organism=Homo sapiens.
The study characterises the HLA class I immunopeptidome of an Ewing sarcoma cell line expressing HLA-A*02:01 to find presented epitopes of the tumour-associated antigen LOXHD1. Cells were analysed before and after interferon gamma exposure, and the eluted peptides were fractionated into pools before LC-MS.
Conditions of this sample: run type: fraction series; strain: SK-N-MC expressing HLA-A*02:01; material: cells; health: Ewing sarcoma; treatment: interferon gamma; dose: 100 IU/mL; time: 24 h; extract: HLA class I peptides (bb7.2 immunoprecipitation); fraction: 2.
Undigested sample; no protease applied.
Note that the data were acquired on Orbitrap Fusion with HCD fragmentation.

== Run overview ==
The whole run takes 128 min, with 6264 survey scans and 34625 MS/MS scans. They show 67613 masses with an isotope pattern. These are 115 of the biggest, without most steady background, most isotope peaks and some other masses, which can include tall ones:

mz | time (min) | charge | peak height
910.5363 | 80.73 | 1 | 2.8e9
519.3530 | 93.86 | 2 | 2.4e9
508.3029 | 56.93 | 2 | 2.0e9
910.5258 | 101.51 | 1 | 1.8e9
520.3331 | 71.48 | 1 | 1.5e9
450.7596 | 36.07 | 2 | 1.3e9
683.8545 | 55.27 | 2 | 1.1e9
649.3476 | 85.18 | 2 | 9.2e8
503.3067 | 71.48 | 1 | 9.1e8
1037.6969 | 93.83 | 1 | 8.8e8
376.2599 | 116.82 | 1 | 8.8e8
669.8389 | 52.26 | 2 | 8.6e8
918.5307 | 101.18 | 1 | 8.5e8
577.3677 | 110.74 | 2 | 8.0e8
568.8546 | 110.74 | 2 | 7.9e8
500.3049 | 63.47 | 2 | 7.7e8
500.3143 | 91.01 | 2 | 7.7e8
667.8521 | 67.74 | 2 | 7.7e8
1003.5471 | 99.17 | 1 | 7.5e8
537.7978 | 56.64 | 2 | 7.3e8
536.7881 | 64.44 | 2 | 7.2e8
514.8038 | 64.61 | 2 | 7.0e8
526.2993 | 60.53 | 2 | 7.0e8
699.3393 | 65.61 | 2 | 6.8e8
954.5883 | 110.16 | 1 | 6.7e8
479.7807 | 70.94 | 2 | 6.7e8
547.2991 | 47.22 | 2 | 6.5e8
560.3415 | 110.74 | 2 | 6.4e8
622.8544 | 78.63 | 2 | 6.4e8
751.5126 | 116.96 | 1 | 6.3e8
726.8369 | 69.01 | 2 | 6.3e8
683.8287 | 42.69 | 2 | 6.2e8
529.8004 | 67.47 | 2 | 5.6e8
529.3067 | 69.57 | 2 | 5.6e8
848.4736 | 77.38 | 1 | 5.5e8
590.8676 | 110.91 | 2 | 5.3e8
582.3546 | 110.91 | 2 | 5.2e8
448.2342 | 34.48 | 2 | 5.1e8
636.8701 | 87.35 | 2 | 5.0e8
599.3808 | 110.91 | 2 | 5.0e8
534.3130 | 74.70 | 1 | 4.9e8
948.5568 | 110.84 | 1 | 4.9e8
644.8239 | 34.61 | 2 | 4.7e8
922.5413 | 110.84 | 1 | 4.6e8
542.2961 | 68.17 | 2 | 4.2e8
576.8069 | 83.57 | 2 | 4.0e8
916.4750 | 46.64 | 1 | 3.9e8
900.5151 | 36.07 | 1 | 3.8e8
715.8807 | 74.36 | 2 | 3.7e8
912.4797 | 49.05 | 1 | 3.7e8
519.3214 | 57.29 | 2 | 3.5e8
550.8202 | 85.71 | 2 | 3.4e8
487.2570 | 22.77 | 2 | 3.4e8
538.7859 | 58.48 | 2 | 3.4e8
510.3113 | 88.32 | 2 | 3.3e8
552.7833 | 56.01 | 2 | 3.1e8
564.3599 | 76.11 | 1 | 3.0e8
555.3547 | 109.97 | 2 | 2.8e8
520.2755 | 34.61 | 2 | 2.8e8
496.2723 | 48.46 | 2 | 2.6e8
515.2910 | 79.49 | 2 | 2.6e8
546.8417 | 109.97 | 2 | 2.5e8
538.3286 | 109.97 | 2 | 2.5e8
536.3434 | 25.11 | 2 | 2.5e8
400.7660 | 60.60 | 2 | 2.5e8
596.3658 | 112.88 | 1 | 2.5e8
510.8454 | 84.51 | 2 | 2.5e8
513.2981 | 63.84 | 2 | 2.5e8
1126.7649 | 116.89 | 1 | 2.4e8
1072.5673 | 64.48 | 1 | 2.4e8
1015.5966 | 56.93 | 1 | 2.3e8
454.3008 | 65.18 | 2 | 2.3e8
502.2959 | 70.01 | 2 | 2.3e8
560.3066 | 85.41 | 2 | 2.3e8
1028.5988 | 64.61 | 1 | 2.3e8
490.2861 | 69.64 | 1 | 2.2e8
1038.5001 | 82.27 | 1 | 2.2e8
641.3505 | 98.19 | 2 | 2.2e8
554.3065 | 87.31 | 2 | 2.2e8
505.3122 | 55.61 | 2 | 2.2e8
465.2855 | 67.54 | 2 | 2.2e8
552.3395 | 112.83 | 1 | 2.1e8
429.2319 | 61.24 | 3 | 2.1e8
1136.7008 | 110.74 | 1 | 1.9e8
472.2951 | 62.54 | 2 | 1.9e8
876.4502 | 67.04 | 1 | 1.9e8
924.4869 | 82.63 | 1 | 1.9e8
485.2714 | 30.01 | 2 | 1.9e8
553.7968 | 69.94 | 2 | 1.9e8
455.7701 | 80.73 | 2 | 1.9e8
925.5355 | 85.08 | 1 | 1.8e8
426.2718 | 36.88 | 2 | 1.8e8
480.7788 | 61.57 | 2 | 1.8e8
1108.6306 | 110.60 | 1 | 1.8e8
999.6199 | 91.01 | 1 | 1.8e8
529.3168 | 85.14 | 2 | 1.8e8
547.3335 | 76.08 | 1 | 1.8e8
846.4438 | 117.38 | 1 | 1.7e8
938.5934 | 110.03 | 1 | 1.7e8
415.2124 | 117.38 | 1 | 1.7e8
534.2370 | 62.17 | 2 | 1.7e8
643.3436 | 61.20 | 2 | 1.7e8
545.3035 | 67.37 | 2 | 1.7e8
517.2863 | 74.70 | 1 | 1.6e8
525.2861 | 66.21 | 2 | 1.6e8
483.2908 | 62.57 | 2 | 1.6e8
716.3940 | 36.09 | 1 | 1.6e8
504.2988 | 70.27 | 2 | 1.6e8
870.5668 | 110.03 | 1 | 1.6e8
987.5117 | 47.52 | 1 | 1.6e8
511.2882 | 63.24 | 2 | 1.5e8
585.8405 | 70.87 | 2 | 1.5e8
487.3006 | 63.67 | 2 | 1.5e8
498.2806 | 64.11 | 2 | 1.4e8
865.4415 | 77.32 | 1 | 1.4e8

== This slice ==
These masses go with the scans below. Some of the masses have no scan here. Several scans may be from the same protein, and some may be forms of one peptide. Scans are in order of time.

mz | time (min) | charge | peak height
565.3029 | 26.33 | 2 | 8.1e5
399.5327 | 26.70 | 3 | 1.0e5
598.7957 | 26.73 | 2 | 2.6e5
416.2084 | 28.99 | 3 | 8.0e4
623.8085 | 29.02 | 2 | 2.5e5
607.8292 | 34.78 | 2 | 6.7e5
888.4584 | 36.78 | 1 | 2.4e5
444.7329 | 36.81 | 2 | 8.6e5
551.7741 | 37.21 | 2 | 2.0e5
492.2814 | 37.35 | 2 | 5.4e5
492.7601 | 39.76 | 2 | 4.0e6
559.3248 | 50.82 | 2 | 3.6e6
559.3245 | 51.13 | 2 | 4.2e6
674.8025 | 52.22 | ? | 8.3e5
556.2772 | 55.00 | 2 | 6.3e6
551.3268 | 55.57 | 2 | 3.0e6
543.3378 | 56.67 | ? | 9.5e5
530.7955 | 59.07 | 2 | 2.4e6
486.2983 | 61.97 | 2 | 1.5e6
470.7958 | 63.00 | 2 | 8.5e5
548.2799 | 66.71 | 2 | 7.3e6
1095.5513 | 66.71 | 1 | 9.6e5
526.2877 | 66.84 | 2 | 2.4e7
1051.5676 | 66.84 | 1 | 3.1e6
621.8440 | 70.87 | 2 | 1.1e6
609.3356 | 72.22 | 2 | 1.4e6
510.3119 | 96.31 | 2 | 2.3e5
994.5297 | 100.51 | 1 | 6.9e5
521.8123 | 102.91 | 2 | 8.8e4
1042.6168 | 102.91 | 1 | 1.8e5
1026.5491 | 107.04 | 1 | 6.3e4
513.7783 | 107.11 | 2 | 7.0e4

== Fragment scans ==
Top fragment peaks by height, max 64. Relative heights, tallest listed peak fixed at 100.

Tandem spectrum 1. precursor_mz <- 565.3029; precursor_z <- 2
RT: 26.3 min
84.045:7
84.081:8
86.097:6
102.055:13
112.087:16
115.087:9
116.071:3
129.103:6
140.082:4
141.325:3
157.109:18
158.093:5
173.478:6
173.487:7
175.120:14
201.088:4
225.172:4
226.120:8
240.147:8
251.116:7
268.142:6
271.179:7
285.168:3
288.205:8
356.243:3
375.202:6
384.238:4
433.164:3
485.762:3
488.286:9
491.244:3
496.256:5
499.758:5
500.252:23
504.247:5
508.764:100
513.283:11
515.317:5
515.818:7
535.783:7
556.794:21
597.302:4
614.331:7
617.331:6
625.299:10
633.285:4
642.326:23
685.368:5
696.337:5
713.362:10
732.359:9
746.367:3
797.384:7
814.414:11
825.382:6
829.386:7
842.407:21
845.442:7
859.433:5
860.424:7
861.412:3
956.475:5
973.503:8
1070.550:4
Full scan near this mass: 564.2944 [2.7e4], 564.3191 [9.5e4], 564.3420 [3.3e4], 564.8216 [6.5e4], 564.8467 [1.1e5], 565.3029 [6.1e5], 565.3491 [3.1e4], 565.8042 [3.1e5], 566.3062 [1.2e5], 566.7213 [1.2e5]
Labelled peaks: [(642.326, "b5"), (556.794, "precursor-NH3 2+"), (842.407, "b7"), (112.087, "immonium R-NH3"), (102.055, "immonium E"), (814.414, "a7"), (513.283, "b4"), (625.299, "b5-NH3"), (713.362, "b6"), (488.286, "y4"), (973.503, "y8"), (288.205, "y2"), (614.331, "a5"), (84.045, "immonium E-H2O"), (271.179, "y2-NH3"), (845.442, "y7"), (268.142, "b2-NH3"), (617.331, "y5"), (86.097, "immonium L/I"), (825.382, "b7-NH3"), (685.368, "a6"), (496.256, "b4-NH3"), (696.337, "b6-NH3"), (499.758, "b8 2+"), (956.475, "y8-NH3"), (384.238, "b3"), (285.168, "b2"), (491.244, "b8-NH3 2+"), (746.367, "y6"), (356.243, "a3")]
ID: RQVEEAERL - 99%
Source protein: Plectin (PLEC, Q15149)

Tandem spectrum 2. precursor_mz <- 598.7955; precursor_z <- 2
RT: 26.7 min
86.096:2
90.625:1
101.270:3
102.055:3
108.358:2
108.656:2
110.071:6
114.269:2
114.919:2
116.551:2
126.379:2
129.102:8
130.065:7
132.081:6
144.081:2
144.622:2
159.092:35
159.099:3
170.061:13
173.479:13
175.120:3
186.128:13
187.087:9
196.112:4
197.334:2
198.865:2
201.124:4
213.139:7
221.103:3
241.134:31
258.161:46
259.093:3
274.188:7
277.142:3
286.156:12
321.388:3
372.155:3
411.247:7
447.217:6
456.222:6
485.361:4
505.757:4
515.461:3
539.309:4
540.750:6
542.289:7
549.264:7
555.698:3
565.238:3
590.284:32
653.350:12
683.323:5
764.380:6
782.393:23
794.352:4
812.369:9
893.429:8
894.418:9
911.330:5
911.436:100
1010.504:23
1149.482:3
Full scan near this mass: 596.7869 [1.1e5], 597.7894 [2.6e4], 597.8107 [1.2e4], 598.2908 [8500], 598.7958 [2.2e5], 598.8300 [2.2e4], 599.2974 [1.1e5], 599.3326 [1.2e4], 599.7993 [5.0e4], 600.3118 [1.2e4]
Labelled peaks: [(911.436, "y7"), (258.161, "a2"), (159.092, "immonium W"), (590.284, "precursor-NH3 2+"), (782.393, "y6"), (1010.504, "y8"), (286.156, "b2"), (653.350, "y5"), (894.418, "y7-NH3"), (893.429, "y7-H2O"), (411.247, "y3"), (274.188, "y2"), (764.380, "y6-H2O"), (447.217, "y7-H2O 2+"), (110.071, "immonium H"), (456.222, "y7 2+"), (539.309, "y4"), (505.757, "y8 2+"), (259.093, "int. EE"), (102.055, "immonium E"), (372.155, "int. ENQ")]
ID: WVEENQHRV - 99%
Source protein: Plectin (PLEC, Q15149)

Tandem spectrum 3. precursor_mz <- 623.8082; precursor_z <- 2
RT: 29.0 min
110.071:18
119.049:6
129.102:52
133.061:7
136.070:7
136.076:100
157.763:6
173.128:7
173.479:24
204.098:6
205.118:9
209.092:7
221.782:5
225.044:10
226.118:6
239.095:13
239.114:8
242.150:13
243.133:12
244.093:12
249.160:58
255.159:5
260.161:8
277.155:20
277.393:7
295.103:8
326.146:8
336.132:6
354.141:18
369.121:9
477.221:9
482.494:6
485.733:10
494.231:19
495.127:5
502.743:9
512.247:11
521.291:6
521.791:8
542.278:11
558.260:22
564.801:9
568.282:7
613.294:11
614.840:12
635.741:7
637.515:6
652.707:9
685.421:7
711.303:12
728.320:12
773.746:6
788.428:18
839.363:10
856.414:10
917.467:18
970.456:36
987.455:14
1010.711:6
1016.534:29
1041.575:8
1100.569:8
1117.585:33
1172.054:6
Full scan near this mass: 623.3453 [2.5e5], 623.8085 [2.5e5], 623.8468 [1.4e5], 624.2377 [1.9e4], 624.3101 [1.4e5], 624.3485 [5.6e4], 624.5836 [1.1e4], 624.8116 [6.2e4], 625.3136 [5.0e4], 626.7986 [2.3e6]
Labelled peaks: [(136.076, "immonium Y"), (249.160, "a2"), (970.456, "y8"), (558.260, "b9 2+"), (277.155, "b2"), (494.231, "b8 2+"), (354.141, "int. DTH"), (110.071, "immonium H"), (987.455, "b8"), (242.150, "y2-H2O"), (243.133, "y2-NH3"), (728.320, "y6"), (244.093, "int. DQ"), (613.294, "y5"), (542.278, "y9 2+"), (512.247, "y4"), (856.414, "y7"), (485.733, "y8 2+"), (477.221, "y8-NH3 2+"), (260.161, "y2"), (239.114, "int. TH"), (336.132, "int. DTH-H2O")]
ID: YLNKDTHDQL - 99%
Source protein: Plectin (PLEC, Q15149)
Probably mixed in: KTVEGRELQSV, 2+, precursor 623.35. Ions: y2 205.118, y7 788.428, y8 917.467, y9 1016.534, b9 1041.575, y10 1117.585

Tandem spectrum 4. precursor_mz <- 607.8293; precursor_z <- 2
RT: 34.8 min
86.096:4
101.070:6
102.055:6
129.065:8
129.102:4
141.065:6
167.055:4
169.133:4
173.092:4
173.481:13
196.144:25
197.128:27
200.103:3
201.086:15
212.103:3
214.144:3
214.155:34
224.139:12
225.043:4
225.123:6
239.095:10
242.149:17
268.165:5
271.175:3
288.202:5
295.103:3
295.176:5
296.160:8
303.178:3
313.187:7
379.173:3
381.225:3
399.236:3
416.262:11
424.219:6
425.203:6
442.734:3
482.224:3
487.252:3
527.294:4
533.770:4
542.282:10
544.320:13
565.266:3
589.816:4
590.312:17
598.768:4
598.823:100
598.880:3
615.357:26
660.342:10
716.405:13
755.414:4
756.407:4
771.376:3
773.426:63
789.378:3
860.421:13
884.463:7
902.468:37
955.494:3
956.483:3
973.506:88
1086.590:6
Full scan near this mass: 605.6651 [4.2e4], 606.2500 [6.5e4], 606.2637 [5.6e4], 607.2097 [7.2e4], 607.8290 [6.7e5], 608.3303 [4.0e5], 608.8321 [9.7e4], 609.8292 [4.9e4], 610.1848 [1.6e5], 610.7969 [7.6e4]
Labelled peaks: [(598.823, "precursor-H2O 2+"), (973.506, "y9"), (773.426, "y7"), (902.468, "y8"), (214.155, "a2"), (615.357, "y5"), (242.149, "b2"), (201.086, "int. AE"), (544.320, "y4"), (716.405, "y6"), (224.139, "b2-H2O"), (416.262, "y3"), (542.282, "b10 2+"), (296.160, "b3-NH3"), (313.187, "b3"), (884.463, "y8-H2O"), (101.070, "a1"), (102.055, "immonium E"), (425.203, "b4-NH3"), (424.219, "b4-H2O"), (225.123, "b2-NH3"), (1086.590, "y10"), (288.202, "y2"), (295.176, "b3-H2O"), (86.096, "immonium L/I"), (533.770, "b10-NH3 2+"), (173.092, "int. TA"), (755.414, "y7-H2O"), (756.407, "y7-NH3"), (527.294, "y4-NH3"), (399.236, "y3-NH3"), (955.494, "y9-H2O"), (442.734, "y8-H2O 2+"), (482.224, "b5-NH3"), (487.252, "y9 2+"), (200.103, "int. AQ"), (956.483, "y9-NH3"), (271.175, "y2-NH3")]
ID: QLAEGTAQQRL - 99%
Source protein: Plectin (PLEC, Q15149)

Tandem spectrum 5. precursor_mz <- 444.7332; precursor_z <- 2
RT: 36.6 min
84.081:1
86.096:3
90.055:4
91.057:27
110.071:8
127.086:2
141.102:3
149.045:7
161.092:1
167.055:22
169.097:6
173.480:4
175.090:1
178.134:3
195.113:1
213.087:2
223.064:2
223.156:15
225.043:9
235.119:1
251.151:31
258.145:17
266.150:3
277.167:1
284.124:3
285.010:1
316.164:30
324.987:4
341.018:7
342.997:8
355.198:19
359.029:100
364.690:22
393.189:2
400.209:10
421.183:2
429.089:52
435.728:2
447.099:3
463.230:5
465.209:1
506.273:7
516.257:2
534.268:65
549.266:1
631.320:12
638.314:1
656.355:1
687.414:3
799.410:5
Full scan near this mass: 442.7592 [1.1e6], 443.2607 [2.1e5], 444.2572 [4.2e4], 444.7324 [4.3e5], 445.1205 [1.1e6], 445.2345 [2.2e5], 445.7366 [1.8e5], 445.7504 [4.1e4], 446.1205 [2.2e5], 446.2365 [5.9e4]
Labelled peaks: [(534.268, "b5"), (251.151, "b2"), (316.164, "b6 2+"), (364.690, "b7 2+"), (355.198, "y4"), (258.145, "y3"), (223.156, "a2"), (631.320, "b6"), (400.209, "b8 2+"), (110.071, "immonium H"), (506.273, "a5"), (169.097, "int. AP"), (463.230, "b4"), (799.410, "b8"), (90.055, "y1"), (141.102, "int. AP-CO"), (284.124, "int. PDA"), (86.096, "immonium L/I"), (266.150, "int. APP"), (435.728, "precursor-H2O 2+"), (213.087, "int. PD"), (516.257, "b5-H2O"), (195.113, "int. PP"), (638.314, "y7"), (161.092, "y2"), (549.266, "int. PDAPPA")]
ID: HLPDAPPAA - 99%
Source protein: Catenin delta-2 (CTNND2, Q9UQB3)

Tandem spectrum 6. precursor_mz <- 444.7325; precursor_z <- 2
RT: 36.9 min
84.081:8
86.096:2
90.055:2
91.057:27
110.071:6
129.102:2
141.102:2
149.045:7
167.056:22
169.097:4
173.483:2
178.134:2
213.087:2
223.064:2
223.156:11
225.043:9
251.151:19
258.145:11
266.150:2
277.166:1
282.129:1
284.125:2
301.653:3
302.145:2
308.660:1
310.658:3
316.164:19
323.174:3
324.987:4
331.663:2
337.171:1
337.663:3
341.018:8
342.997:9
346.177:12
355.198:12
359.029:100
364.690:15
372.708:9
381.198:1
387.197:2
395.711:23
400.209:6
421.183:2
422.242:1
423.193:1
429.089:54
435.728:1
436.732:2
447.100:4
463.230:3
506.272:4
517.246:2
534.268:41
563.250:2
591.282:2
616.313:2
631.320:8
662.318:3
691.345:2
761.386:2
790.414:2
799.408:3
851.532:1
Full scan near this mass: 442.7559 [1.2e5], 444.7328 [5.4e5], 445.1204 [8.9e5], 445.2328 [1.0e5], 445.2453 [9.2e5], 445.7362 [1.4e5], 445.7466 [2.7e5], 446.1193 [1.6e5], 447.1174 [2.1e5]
The same precursor as scan 5 and at about the same time. The peaks in common include scan 5's b6, b6 2+, b7 2+, b8, b8 2+, y1, y3 and y4.
Labelled peaks: [(534.268, "b5"), (251.151, "b2"), (316.164, "b6 2+"), (364.690, "b7 2+"), (355.198, "y4"), (223.156, "a2"), (258.145, "y3"), (631.320, "b6"), (400.209, "b8 2+"), (110.071, "immonium H"), (506.272, "a5"), (463.230, "b4"), (799.408, "b8"), (90.055, "y1"), (266.150, "int. APP"), (284.125, "int. PDA"), (86.096, "immonium L/I"), (435.728, "precursor-H2O 2+")]
ID: HLPDAPPAA - 99%
Source protein: Catenin delta-2 (CTNND2, Q9UQB3)

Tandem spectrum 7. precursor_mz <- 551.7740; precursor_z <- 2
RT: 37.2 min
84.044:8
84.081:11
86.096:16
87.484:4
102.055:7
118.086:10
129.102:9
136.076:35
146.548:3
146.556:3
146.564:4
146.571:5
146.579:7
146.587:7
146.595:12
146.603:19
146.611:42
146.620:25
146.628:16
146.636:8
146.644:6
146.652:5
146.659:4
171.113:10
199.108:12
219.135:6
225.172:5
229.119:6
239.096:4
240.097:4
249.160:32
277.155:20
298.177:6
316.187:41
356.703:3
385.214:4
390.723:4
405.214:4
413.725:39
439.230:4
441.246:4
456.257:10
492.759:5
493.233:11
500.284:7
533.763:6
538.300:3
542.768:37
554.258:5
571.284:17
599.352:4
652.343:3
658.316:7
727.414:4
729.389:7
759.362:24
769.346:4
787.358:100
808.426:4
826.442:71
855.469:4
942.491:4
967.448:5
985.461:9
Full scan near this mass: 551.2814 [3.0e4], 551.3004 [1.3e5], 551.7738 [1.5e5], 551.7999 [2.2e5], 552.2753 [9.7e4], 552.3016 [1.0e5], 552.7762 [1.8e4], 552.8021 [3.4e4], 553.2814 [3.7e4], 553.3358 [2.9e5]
Labelled peaks: [(787.358, "b7"), (316.187, "y3"), (542.768, "precursor-H2O 2+"), (759.362, "a7"), (571.284, "b5"), (86.096, "immonium L/I"), (493.233, "b9 2+"), (456.257, "b4"), (118.086, "y1"), (985.461, "b9"), (84.044, "immonium E-H2O"), (102.055, "immonium E"), (658.316, "b6"), (219.135, "y2"), (298.177, "y3-H2O"), (967.448, "b9-H2O"), (554.258, "b5-NH3"), (769.346, "b7-H2O"), (439.230, "b4-NH3")]
ID: RLADDSEPTV - 99%
Source protein: Serine/threonine-protein phosphatase 4 regulatory subunit 1 (PPP4R1, Q8TF05)

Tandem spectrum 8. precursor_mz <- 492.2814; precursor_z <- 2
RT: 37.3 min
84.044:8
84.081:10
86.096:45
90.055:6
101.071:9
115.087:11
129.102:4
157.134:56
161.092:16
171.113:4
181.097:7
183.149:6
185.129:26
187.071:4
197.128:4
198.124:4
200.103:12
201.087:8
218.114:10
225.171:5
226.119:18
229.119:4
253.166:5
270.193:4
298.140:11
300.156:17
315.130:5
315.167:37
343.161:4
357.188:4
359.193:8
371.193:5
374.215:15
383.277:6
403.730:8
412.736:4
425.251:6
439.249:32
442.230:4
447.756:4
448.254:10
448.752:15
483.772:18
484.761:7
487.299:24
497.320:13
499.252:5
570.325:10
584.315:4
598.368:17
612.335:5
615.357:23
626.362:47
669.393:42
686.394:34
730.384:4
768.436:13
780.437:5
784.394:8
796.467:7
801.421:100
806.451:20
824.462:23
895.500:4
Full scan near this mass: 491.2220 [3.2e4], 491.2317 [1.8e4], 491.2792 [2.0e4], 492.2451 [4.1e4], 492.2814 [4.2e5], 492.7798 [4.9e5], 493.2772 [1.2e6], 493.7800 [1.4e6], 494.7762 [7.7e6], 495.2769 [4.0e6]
Labelled peaks: [(669.393, "b6"), (315.167, "y3"), (200.103, "y2-H2O"), (298.140, "y3-NH3"), (84.081, "immonium K-NH3"), (218.114, "y2"), (570.325, "b5"), (101.071, "immonium Q"), (201.087, "y2-NH3"), (84.044, "immonium Q-NH3"), (90.055, "y1"), (447.756, "b8 2+")]
ID: KVQDVVPQA - 85%; alternatively other - 15%
Source protein: Serine/threonine-protein phosphatase 4 regulatory subunit 1 (PPP4R1, Q8TF05)
Probably mixed in: ALDAQLRQA, 2+, precursor 493.28. Ions: b2 185.129, b3 300.156, b4 371.193, y3 374.215, y4 487.299, b5 499.252, b6 612.335, y5 615.357, y6 686.394, b7 768.436, y7 801.421

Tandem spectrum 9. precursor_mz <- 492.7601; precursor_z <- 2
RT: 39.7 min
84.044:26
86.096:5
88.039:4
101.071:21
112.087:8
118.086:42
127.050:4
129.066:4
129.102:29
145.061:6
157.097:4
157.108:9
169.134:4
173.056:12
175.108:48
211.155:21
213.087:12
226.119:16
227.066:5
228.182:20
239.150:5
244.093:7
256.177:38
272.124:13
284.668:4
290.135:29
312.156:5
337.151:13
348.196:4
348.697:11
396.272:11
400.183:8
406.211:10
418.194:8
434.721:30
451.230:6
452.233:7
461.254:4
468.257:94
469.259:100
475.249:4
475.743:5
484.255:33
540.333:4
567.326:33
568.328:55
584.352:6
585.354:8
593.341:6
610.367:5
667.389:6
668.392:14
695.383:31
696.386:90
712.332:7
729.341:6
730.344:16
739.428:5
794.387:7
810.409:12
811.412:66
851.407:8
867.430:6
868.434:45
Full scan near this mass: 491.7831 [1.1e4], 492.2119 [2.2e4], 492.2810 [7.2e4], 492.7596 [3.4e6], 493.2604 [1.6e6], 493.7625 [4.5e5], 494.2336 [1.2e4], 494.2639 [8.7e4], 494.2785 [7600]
Labelled peaks: [(468.257, "b4"), (175.108, "y2"), (118.086, "y1"), (256.177, "b2"), (567.326, "b5"), (695.383, "b6"), (290.135, "y3"), (84.044, "immonium Q-NH3"), (101.071, "immonium Q"), (228.182, "a2"), (226.119, "b4-NH3 2+"), (272.124, "y3-H2O"), (810.409, "b7"), (112.087, "immonium R-NH3"), (418.194, "y4"), (400.183, "y4-H2O"), (667.389, "a6"), (867.430, "b8"), (451.230, "b4-NH3"), (729.341, "y7"), (239.150, "b2-NH3"), (312.156, "int. VPD"), (88.039, "immonium D"), (157.097, "y2-H2O"), (348.196, "b6 2+")]
ID: RVPDVQDGV - 99%
Source protein: Plectin (PLEC, Q15149)

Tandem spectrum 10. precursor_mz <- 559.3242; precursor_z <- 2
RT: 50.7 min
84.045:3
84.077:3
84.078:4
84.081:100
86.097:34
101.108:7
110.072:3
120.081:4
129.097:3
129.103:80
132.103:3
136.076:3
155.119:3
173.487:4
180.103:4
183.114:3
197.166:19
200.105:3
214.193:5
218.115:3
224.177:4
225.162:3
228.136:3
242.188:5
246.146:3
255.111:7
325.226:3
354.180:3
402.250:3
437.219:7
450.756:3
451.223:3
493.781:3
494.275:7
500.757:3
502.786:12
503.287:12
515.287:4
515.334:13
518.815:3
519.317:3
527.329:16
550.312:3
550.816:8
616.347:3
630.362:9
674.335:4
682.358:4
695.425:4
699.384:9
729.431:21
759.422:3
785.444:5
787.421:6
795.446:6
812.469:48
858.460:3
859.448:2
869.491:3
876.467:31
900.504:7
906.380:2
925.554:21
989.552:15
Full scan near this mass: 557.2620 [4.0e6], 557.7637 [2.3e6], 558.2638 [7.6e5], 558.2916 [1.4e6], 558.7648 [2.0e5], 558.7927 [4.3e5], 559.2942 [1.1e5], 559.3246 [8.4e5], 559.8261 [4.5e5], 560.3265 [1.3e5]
Labelled peaks: [(84.081, "immonium K-NH3"), (812.469, "y7-CH4SO"), (86.097, "immonium L/I"), (876.467, "y7"), (729.431, "y6"), (925.554, "y8-CH4SO"), (527.329, "precursor-CH4SO 2+"), (989.552, "y8"), (515.334, "y4"), (630.362, "y5"), (550.816, "precursor-NH3 2+"), (101.108, "a1"), (214.193, "a2"), (242.188, "b2"), (695.425, "b6-CH4SO"), (224.177, "b2-H2O"), (493.781, "b8 2+"), (325.226, "b3-CH4SO"), (246.146, "y2"), (759.422, "b6"), (225.162, "b2-NH3"), (132.103, "y1"), (228.136, "y2-H2O"), (858.460, "y7-H2O"), (859.448, "y7-NH3")]
ID: KIM[Oxidation]VDRINL - 99%
Source protein: Plectin (PLEC, Q15149)

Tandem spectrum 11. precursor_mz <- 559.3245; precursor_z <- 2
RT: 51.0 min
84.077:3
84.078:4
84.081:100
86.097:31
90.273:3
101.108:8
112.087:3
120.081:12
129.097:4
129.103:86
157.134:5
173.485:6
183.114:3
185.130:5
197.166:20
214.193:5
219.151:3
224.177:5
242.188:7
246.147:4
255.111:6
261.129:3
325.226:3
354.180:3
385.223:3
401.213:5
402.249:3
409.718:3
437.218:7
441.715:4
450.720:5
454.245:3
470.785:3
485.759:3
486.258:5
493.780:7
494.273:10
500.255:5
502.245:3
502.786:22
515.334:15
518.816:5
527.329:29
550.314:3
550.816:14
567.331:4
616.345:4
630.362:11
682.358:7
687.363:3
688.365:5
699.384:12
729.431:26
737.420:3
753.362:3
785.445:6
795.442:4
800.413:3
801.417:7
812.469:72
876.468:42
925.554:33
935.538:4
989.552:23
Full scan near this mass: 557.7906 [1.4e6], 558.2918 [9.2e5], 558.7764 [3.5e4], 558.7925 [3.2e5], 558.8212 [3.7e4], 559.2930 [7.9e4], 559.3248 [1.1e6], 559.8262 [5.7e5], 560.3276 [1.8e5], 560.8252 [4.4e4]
The same precursor as scan 10 and at about the same time. The peaks in common include scan 10's b2, b8 2+, y2, y4, y5, y6, y7 and y8.
Labelled peaks: [(84.081, "immonium K-NH3"), (812.469, "y7-CH4SO"), (876.468, "y7"), (925.554, "y8-CH4SO"), (86.097, "immonium L/I"), (527.329, "precursor-CH4SO 2+"), (729.431, "y6"), (989.552, "y8"), (515.334, "y4"), (550.816, "precursor-NH3 2+"), (630.362, "y5"), (101.108, "a1"), (242.188, "b2"), (493.780, "b8 2+"), (224.177, "b2-H2O"), (214.193, "a2"), (246.147, "y2"), (112.087, "immonium R-NH3"), (325.226, "b3-CH4SO"), (385.223, "int. DRI")]
ID: KIM[Oxidation]VDRINL - 95%
Source protein: Plectin (PLEC, Q15149)

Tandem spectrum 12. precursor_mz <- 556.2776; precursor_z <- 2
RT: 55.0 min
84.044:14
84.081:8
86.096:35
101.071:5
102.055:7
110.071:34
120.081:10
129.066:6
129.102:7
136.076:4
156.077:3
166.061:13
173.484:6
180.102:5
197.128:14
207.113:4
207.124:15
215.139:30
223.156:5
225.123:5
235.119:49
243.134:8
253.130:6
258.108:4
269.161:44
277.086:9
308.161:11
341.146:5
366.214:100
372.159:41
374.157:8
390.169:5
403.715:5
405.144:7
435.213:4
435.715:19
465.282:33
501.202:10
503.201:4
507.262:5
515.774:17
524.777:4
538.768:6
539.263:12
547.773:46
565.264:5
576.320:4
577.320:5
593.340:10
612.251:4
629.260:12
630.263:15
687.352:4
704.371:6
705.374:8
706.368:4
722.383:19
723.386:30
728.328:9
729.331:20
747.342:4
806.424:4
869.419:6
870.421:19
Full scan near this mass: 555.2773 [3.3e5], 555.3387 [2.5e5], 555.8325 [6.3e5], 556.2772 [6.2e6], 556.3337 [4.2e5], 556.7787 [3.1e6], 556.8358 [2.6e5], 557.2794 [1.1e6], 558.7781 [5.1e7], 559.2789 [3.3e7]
Labelled peaks: [(366.214, "y3"), (235.119, "int. PH"), (269.161, "y2"), (372.159, "b3-H2O"), (86.096, "immonium L/I"), (110.071, "immonium H"), (465.282, "y4"), (215.139, "a2"), (722.383, "y6"), (207.124, "int. PH-CO"), (84.044, "immonium E-H2O"), (197.128, "int. VP"), (629.260, "b5-H2O"), (593.340, "y5"), (501.202, "b4-H2O"), (728.328, "b6-H2O"), (277.086, "int. M[Oxidation]E"), (243.134, "b2"), (102.055, "a1"), (405.144, "int. M[Oxidation]EQ"), (704.371, "y6-H2O"), (869.419, "y7"), (101.071, "immonium Q"), (225.123, "b2-H2O"), (390.169, "b3"), (435.213, "y7 2+"), (576.320, "y5-NH3"), (258.108, "int. EQ")]
ID: ELM[Oxidation]EQVPHI - 99%
Source protein: Serine/threonine-protein phosphatase 4 regulatory subunit 1 (PPP4R1, Q8TF05)

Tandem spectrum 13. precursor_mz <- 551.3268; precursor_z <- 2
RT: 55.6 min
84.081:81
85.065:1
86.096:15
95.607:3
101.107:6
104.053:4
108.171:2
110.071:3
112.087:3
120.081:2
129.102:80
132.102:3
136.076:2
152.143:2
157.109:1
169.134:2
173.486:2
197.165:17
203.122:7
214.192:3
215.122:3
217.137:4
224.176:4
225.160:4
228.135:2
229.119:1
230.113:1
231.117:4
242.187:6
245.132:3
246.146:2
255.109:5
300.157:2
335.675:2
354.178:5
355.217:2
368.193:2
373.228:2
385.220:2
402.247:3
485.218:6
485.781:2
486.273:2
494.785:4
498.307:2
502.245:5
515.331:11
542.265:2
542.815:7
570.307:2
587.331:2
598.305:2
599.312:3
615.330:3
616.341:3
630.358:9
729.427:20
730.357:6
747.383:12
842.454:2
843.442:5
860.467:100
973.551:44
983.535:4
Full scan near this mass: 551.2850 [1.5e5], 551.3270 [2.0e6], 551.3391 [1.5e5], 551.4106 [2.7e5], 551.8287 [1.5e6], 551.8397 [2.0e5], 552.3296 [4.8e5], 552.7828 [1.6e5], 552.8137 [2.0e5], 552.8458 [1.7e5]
Relative to scan 10, the neutral mass is about 15.99 Da lighter. Shared peaks include that scan's b2, y1, y2, y4, y5 and y6. Moved by the same mass, divided by the ion's charge: that scan's b8 2+ to 485.781, y7 to 860.467, y8 to 973.551.
Labelled peaks: [(860.467, "y7"), (84.081, "immonium K-NH3"), (973.551, "y8"), (729.427, "y6"), (86.096, "immonium L/I"), (515.331, "y4"), (630.358, "y5"), (542.815, "precursor-NH3 2+"), (203.122, "int. MV-CO"), (101.107, "a1"), (242.187, "b2"), (502.245, "int. MVDR"), (843.442, "y7-NH3"), (231.117, "int. MV"), (217.137, "int. IM-CO"), (104.053, "immonium M"), (224.176, "b2-H2O"), (225.160, "b2-NH3"), (132.102, "y1"), (245.132, "int. IM"), (214.192, "a2"), (112.087, "immonium R-NH3"), (842.454, "y7-H2O"), (385.220, "int. DRI"), (355.217, "b3-H2O"), (485.781, "b8 2+"), (246.146, "y2"), (228.135, "y2-H2O"), (498.307, "y4-NH3"), (373.228, "b3"), (229.119, "y2-NH3")]
ID: KIMVDRINL - 98%
Source protein: Plectin (PLEC, Q15149)

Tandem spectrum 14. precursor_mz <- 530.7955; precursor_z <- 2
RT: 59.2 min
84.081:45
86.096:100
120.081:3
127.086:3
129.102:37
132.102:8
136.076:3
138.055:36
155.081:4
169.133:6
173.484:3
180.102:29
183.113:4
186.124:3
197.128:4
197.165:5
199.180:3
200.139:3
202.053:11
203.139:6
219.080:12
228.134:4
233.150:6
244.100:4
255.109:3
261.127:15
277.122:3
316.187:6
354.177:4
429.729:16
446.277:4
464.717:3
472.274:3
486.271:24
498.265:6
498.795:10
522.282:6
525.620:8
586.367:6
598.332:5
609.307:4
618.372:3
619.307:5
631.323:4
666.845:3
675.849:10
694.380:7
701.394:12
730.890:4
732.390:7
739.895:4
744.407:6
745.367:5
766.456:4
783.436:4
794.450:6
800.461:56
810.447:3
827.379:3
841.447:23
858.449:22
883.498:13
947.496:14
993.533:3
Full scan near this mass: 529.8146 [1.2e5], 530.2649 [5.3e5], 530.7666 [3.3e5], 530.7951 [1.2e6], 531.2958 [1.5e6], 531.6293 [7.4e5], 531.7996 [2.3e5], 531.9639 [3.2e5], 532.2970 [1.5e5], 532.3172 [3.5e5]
Labelled peaks: [(86.096, "immonium L/I"), (800.461, "y7"), (486.271, "b8 2+"), (858.449, "b7"), (429.729, "b7 2+"), (261.127, "b2"), (947.496, "y8"), (883.498, "y8-CH4SO"), (701.394, "y6"), (498.795, "precursor-CH4SO 2+"), (794.450, "b7-CH4SO"), (203.139, "y2"), (586.367, "y5"), (744.407, "b6"), (522.282, "precursor-NH3 2+"), (631.323, "b5"), (197.128, "b2-CH4SO"), (228.134, "int. IN"), (783.436, "y7-NH3"), (200.139, "int. IN-CO")]
ID: IM[Oxidation]VDRINLA - 99%
Source protein: Plectin (PLEC, Q15149)

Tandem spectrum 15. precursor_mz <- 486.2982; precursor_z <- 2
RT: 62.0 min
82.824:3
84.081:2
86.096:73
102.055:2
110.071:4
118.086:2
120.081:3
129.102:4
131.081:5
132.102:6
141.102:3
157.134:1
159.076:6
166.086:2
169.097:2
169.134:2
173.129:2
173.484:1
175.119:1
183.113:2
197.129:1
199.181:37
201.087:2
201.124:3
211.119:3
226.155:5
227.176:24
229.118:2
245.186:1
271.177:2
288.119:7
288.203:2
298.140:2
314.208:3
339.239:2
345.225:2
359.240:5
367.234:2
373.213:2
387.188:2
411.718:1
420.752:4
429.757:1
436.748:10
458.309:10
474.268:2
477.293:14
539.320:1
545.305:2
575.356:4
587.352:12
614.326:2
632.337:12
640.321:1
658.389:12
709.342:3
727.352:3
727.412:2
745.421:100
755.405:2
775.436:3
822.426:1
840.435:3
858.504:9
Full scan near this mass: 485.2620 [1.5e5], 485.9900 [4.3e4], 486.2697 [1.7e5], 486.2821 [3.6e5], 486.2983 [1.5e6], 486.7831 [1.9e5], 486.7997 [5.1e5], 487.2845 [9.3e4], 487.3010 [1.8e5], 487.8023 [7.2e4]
Labelled peaks: [(745.421, "y7"), (86.096, "immonium L/I"), (199.181, "a2"), (227.176, "b2"), (477.293, "precursor-H2O 2+"), (587.352, "y5"), (658.389, "y6"), (458.309, "y4"), (858.504, "y8"), (288.119, "int. SAE"), (159.076, "int. SA"), (132.102, "y1"), (359.240, "y3"), (131.081, "int. SA-CO"), (420.752, "b8 2+"), (314.208, "b3"), (201.124, "int. LS"), (271.177, "y2-NH3"), (387.188, "int. SAEV"), (201.087, "int. AE"), (173.129, "int. LS-CO"), (102.055, "immonium E"), (288.203, "y2"), (229.118, "int. EV"), (373.213, "y7 2+"), (727.412, "y7-H2O"), (367.234, "b4-H2O"), (183.113, "int. LS-H2O"), (429.757, "y8 2+")]
ID: LLSAEVARL - 99%
Source protein: Plectin (PLEC, Q15149)

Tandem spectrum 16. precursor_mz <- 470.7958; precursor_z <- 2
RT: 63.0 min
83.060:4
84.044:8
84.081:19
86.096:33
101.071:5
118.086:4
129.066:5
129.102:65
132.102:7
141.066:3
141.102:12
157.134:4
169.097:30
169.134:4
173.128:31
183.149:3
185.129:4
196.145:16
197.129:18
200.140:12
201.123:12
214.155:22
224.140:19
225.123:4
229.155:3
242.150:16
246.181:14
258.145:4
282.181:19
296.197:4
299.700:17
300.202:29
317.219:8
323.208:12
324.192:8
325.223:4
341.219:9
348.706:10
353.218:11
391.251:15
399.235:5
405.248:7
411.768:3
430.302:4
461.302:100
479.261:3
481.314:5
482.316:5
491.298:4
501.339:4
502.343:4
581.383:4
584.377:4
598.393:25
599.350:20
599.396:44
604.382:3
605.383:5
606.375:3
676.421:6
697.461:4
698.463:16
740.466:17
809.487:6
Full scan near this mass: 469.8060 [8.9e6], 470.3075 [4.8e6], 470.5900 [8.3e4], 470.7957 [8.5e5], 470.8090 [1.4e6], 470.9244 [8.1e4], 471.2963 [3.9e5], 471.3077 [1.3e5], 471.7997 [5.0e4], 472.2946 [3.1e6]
Labelled peaks: [(86.096, "immonium L/I"), (173.128, "a2"), (599.350, "b6"), (84.081, "immonium K-NH3"), (740.466, "y7"), (201.123, "b2"), (348.706, "b7 2+"), (405.248, "b8 2+"), (132.102, "y1"), (809.487, "b8"), (258.145, "b3"), (584.377, "y5")]
ID: SLGVKNPLL - 99%
Source protein: General transcription factor IIH subunit 1 (GTF2H1, P32780)
Probably mixed in: QLVPALAKV, 2+, precursor 469.81. Ions: y1 118.086, b2 242.150, y2 246.181, y3 317.219, b3 341.219, y4 430.302, y5 501.339, y6 598.393, y7 697.461

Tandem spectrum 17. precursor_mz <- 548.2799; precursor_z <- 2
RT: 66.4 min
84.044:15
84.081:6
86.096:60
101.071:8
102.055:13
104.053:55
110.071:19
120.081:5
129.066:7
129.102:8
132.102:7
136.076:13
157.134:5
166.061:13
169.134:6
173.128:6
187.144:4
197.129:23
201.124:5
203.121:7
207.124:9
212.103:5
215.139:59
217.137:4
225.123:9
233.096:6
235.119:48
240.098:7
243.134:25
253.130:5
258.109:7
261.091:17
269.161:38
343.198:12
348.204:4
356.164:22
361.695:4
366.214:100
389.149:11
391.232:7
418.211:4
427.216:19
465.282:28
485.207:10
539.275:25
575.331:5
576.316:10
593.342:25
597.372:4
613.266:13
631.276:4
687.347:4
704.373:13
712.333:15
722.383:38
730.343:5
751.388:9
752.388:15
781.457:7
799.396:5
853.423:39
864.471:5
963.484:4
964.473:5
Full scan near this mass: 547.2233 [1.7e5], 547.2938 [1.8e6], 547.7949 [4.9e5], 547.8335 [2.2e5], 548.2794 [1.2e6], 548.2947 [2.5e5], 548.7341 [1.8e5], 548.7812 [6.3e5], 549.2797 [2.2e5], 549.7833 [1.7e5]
Against scan 12, the neutral mass is about 16.00 Da lighter. Recurring here: that scan's b2, y2, y3, y4, y5 and y6. Moved by the same mass, divided by the ion's charge: scan 12's y7 to 853.423, y7 2+ to 427.216.
Labelled peaks: [(366.214, "y3"), (86.096, "immonium L/I"), (215.139, "a2"), (104.053, "immonium M"), (235.119, "int. PH"), (853.423, "y7"), (269.161, "y2"), (722.383, "y6"), (465.282, "y4"), (539.275, "precursor-H2O 2+"), (243.134, "b2"), (593.342, "y5"), (197.129, "int. VP"), (356.164, "b3-H2O"), (427.216, "y7 2+"), (110.071, "immonium H"), (261.091, "int. ME"), (712.333, "b6-H2O"), (84.044, "immonium E-H2O"), (613.266, "b5-H2O"), (102.055, "a1"), (704.373, "y6-H2O"), (389.149, "int. MEQ"), (576.316, "y5-NH3"), (485.207, "b4-H2O"), (207.124, "int. PH-CO"), (225.123, "b2-H2O"), (101.071, "immonium Q"), (132.102, "y1"), (240.098, "int. EQ-H2O"), (258.109, "int. EQ"), (169.134, "int. VP-CO"), (233.096, "int. ME-CO"), (730.343, "b6"), (631.276, "b5"), (361.695, "y6 2+"), (418.211, "y7-H2O 2+"), (348.204, "y3-H2O")]
ID: ELMEQVPHI - 99%
Source protein: Serine/threonine-protein phosphatase 4 regulatory subunit 1 (PPP4R1, Q8TF05)

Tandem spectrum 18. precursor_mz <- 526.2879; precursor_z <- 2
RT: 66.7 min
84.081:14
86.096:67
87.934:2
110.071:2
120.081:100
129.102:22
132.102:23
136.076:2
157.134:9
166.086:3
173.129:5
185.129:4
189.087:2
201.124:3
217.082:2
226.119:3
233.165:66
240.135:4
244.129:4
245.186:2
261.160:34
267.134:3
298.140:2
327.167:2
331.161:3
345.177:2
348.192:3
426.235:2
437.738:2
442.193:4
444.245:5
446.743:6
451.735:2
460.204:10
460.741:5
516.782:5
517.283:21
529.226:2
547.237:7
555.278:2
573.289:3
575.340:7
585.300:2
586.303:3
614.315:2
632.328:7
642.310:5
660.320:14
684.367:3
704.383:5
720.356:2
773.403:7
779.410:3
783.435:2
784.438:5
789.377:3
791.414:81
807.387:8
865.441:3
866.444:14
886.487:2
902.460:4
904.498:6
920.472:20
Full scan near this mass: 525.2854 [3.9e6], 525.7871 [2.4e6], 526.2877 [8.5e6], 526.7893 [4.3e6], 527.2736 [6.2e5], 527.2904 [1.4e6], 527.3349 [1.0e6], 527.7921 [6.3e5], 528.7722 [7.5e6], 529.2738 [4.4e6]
Labelled peaks: [(120.081, "immonium F"), (791.414, "y7"), (86.096, "immonium L/I"), (233.165, "a2"), (261.160, "b2"), (132.102, "y1"), (517.283, "precursor-H2O 2+"), (920.472, "b8"), (84.081, "immonium K-NH3"), (460.204, "int. SEKD"), (807.387, "b7"), (575.340, "y5"), (773.403, "y7-H2O"), (904.498, "y8"), (704.383, "y6"), (173.129, "int. LS-CO"), (444.245, "int. KDSL"), (460.741, "b8 2+"), (902.460, "b8-H2O"), (244.129, "int. KD"), (348.192, "b3"), (789.377, "b7-H2O"), (201.124, "int. LS"), (331.161, "int. KDS"), (217.082, "int. SE"), (345.177, "int. SEK"), (451.735, "b8-H2O 2+"), (189.087, "int. SE-CO"), (720.356, "b6"), (245.186, "y2"), (327.167, "int. SEK-H2O"), (886.487, "y8-H2O")]
ID: FLSEKDSLL - 99%
Source protein: Plectin (PLEC, Q15149)

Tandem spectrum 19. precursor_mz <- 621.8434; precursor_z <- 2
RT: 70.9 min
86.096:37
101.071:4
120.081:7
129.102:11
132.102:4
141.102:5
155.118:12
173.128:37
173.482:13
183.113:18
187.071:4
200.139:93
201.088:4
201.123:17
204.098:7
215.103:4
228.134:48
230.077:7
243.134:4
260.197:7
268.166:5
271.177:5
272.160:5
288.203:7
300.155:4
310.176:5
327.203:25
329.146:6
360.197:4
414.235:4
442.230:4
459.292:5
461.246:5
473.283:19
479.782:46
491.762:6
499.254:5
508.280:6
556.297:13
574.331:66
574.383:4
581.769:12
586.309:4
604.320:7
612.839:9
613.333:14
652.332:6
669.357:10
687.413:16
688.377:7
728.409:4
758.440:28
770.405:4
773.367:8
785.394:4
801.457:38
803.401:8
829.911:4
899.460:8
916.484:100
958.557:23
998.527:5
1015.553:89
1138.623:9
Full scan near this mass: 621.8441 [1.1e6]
Labelled peaks: [(916.484, "y8"), (200.139, "a2"), (1015.553, "y9"), (574.331, "y5"), (228.134, "b2"), (801.457, "y7"), (86.096, "immonium L/I"), (327.203, "b3"), (473.283, "y4"), (687.413, "y6"), (613.333, "precursor-NH3 2+"), (556.297, "b10 2+"), (669.357, "b6"), (612.839, "precursor-H2O 2+"), (899.460, "y8-NH3"), (288.203, "y2"), (230.077, "int. DN"), (508.280, "y9 2+"), (329.146, "int. VDN"), (652.332, "b6-NH3"), (998.527, "y9-NH3"), (271.177, "y2-NH3"), (272.160, "int. ITG"), (310.176, "b3-NH3"), (442.230, "b4"), (770.405, "b7"), (132.102, "y1"), (215.103, "int. VD"), (414.235, "a4"), (101.071, "immonium Q")]
ID: NLVDNITGQRL - 99%
Source protein: Plectin (PLEC, Q15149)

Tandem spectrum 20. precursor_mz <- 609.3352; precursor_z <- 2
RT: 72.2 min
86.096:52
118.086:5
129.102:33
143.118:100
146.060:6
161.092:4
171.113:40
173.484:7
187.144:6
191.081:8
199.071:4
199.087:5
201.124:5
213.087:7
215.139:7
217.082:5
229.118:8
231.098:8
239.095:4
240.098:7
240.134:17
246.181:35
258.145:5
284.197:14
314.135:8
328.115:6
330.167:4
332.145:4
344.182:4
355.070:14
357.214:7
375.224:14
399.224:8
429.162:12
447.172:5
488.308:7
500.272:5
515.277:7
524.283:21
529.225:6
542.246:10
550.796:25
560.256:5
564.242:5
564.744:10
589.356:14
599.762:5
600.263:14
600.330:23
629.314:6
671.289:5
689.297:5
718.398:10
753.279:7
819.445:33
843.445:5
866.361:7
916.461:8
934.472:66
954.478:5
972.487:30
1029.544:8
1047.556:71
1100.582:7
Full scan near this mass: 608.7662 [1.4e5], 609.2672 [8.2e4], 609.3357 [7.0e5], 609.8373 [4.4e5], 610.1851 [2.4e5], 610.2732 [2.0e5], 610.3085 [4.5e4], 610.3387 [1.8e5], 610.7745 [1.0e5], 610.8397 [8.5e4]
Labelled peaks: [(143.118, "a2"), (1047.556, "y9"), (934.472, "y8"), (86.096, "immonium L/I"), (171.113, "b2"), (246.181, "y2"), (819.445, "y7"), (972.487, "b9"), (550.796, "b10 2+"), (600.330, "precursor-H2O 2+"), (524.283, "y9 2+"), (240.134, "int. EK-H2O"), (375.224, "y3"), (589.356, "y5"), (284.197, "b3"), (718.398, "y6"), (229.118, "int. LD"), (916.461, "y8-H2O"), (231.098, "int. TE"), (399.224, "b4"), (314.135, "int. TET-H2O"), (1029.544, "y9-H2O"), (488.308, "y4"), (1100.582, "b10"), (357.214, "y3-H2O"), (515.277, "y9-H2O 2+"), (213.087, "int. TE-H2O"), (215.139, "int. TL"), (629.314, "b6"), (187.144, "int. TL-CO"), (843.445, "b8"), (447.172, "int. DTET"), (258.145, "int. EK"), (217.082, "int. DT"), (201.124, "int. LD-CO"), (118.086, "y1"), (500.272, "b5"), (954.478, "b9-H2O"), (330.167, "int. LDT"), (332.145, "int. TET"), (344.182, "int. ETL"), (199.071, "int. DT-H2O")]
ID: GILDTETLEKV - 99%
Source protein: Plectin (PLEC, Q15149)

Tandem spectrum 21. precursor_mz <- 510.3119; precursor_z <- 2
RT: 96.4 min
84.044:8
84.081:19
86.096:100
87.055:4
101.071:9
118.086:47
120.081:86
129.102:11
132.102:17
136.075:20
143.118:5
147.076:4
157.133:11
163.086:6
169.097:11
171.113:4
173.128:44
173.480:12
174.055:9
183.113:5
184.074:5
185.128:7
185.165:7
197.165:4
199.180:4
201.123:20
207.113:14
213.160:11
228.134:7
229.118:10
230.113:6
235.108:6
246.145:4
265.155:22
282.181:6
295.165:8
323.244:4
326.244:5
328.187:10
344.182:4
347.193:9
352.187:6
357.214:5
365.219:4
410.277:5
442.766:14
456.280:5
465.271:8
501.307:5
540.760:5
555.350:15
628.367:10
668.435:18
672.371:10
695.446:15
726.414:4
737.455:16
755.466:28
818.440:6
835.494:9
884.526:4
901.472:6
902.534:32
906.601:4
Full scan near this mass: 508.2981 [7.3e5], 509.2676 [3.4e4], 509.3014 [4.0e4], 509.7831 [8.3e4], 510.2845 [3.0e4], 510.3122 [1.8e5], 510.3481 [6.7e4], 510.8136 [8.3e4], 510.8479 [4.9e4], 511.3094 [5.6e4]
Labelled peaks: [(86.096, "immonium L/I"), (120.081, "immonium F"), (118.086, "y1"), (173.128, "int. LS-CO"), (902.534, "b8"), (755.466, "b7"), (265.155, "y2"), (201.123, "int. LS"), (84.081, "immonium K-NH3"), (668.435, "b6"), (737.455, "b7-H2O"), (555.350, "b5"), (442.766, "b8-H2O 2+"), (207.113, "int. SF-CO"), (213.160, "int. VL"), (229.118, "int. LD"), (328.187, "int. VLD"), (465.271, "y4"), (185.165, "int. VL-CO"), (352.187, "y3"), (235.108, "int. SF"), (456.280, "b4"), (501.307, "precursor-H2O 2+"), (183.113, "int. LS-H2O"), (323.244, "b3-H2O"), (884.526, "b8-H2O")]
ID: KVLDVLSFV - 99%
Source protein: Tuberin (TSC2, P49815)

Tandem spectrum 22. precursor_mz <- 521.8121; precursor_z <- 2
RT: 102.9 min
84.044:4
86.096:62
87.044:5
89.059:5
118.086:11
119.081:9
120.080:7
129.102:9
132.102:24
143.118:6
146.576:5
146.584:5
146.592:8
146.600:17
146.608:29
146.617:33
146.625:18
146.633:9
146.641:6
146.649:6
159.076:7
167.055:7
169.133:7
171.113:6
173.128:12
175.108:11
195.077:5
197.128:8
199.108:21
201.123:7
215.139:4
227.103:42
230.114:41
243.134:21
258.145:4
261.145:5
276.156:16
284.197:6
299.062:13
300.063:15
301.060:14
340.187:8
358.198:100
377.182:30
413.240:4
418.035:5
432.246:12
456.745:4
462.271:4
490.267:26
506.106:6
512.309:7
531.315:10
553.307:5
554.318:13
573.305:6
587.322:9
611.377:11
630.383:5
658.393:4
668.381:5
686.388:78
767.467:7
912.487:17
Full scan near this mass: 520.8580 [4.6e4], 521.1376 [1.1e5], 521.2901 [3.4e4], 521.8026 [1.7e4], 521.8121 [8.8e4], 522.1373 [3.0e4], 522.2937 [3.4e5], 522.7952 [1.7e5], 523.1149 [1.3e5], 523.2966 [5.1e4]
Labelled peaks: [(86.096, "immonium L/I"), (276.156, "y3"), (432.246, "y5"), (118.086, "y1"), (611.377, "b6"), (175.108, "y2"), (531.315, "y6"), (767.467, "b8"), (512.309, "b5"), (171.113, "b2"), (143.118, "a2"), (284.197, "b3"), (630.383, "y7"), (413.240, "b4"), (84.044, "immonium E-H2O"), (258.145, "y3-H2O")]
ID: GLLEVVGVTGV - 99%
Source protein: Diacylglycerol kinase theta (DGKQ, P52824)
Probably mixed in: TQFLPVPEL, 2+, precursor 522.29. Ions: y1 132.102, b2 230.114, y2 261.145, y3 358.198, b3 377.182, b4 490.267, y5 554.318, b5 587.322, b6 686.388, b8 912.487

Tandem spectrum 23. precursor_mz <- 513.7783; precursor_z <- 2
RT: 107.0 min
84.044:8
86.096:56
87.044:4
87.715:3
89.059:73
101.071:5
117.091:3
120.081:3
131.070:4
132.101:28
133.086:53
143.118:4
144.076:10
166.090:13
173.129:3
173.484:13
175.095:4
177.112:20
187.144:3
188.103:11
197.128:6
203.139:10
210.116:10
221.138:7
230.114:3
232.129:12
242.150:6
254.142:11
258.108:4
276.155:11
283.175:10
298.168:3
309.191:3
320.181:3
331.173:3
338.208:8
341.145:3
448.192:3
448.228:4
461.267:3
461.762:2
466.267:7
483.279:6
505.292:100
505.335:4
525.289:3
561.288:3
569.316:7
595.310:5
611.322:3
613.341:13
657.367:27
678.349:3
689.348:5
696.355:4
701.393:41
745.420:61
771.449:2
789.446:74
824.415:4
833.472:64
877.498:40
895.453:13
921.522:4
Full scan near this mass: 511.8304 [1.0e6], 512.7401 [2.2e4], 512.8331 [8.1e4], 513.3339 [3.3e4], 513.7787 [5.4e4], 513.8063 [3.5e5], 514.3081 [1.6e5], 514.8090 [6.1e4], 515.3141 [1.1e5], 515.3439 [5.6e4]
Labelled peaks: [(86.096, "immonium L/I"), (132.101, "y1"), (895.453, "b8"), (203.139, "y2"), (84.044, "a1"), (338.208, "b3"), (466.267, "b4"), (197.128, "a2"), (595.310, "b5"), (689.348, "y6"), (101.071, "immonium Q"), (696.355, "b6"), (824.415, "b7"), (678.349, "b6-H2O"), (561.288, "y5")]
ID: [Gln->pyro-Glu]-QLLQETQAL - 99%
Source protein: Plectin (PLEC, Q15149)

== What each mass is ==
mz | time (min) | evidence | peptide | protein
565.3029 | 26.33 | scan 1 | RQVEEAERL | PLEC
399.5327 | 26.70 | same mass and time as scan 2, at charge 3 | WVEENQHRV | PLEC
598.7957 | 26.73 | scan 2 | WVEENQHRV | PLEC
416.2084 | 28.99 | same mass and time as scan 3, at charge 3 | YLNKDTHDQL | PLEC
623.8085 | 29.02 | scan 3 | YLNKDTHDQL | PLEC
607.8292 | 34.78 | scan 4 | QLAEGTAQQRL | PLEC
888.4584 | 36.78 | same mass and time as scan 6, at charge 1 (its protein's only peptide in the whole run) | HLPDAPPAA | CTNND2 (rests on one peptide)
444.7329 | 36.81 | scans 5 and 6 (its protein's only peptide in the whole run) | HLPDAPPAA | CTNND2 (rests on one peptide)
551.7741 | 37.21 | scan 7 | RLADDSEPTV | PPP4R1
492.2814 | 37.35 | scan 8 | KVQDVVPQA | PPP4R1
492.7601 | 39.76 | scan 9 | RVPDVQDGV | PLEC
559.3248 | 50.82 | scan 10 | KIM[Oxidation]VDRINL | PLEC
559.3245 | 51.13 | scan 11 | KIM[Oxidation]VDRINL | PLEC
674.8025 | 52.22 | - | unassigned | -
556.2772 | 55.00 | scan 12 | ELM[Oxidation]EQVPHI | PPP4R1
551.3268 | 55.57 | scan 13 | KIMVDRINL | PLEC
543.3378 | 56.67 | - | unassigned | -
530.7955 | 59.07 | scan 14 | IM[Oxidation]VDRINLA | PLEC
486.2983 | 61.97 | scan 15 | LLSAEVARL | PLEC
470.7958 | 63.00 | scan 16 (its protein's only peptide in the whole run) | SLGVKNPLL | GTF2H1 (rests on one peptide)
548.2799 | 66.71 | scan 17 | ELMEQVPHI | PPP4R1
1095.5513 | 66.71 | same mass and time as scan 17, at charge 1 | ELMEQVPHI | PPP4R1
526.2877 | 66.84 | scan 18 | FLSEKDSLL | PLEC
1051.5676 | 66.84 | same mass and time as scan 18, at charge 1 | FLSEKDSLL | PLEC
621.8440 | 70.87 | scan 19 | NLVDNITGQRL | PLEC
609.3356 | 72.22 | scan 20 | GILDTETLEKV | PLEC
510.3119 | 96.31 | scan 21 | KVLDVLSFV | TSC2
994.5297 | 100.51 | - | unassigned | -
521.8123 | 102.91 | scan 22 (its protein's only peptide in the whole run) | GLLEVVGVTGV | DGKQ (rests on one peptide)
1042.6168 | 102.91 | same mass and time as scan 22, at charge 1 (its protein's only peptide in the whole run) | GLLEVVGVTGV | DGKQ (rests on one peptide)
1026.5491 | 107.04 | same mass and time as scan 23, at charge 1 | [Gln->pyro-Glu]-QLLQETQAL | PLEC
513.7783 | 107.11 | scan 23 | [Gln->pyro-Glu]-QLLQETQAL | PLEC

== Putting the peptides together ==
- Scans 1, 2, 3, 4, 9, 10, 11, 13, 14, 15, 18, 19, 20 and 23: 12 peptides of Plectin (PLEC, Q15149). These scans cover residues 401-409, 668-676, 1836-1846, 2246-2254, 2620-2628, 2632-2640, 3851-3859, 3965-3974, 4419-4429, 4438-4448 and 4480-4489 of its 4684 residues.
- Scans 7, 8, 12 and 17: 3 peptides of Serine/threonine-protein phosphatase 4 regulatory subunit 1 (PPP4R1, Q8TF05). These scans cover residues 93-102, 105-113 and 612-620 of its 950 residues.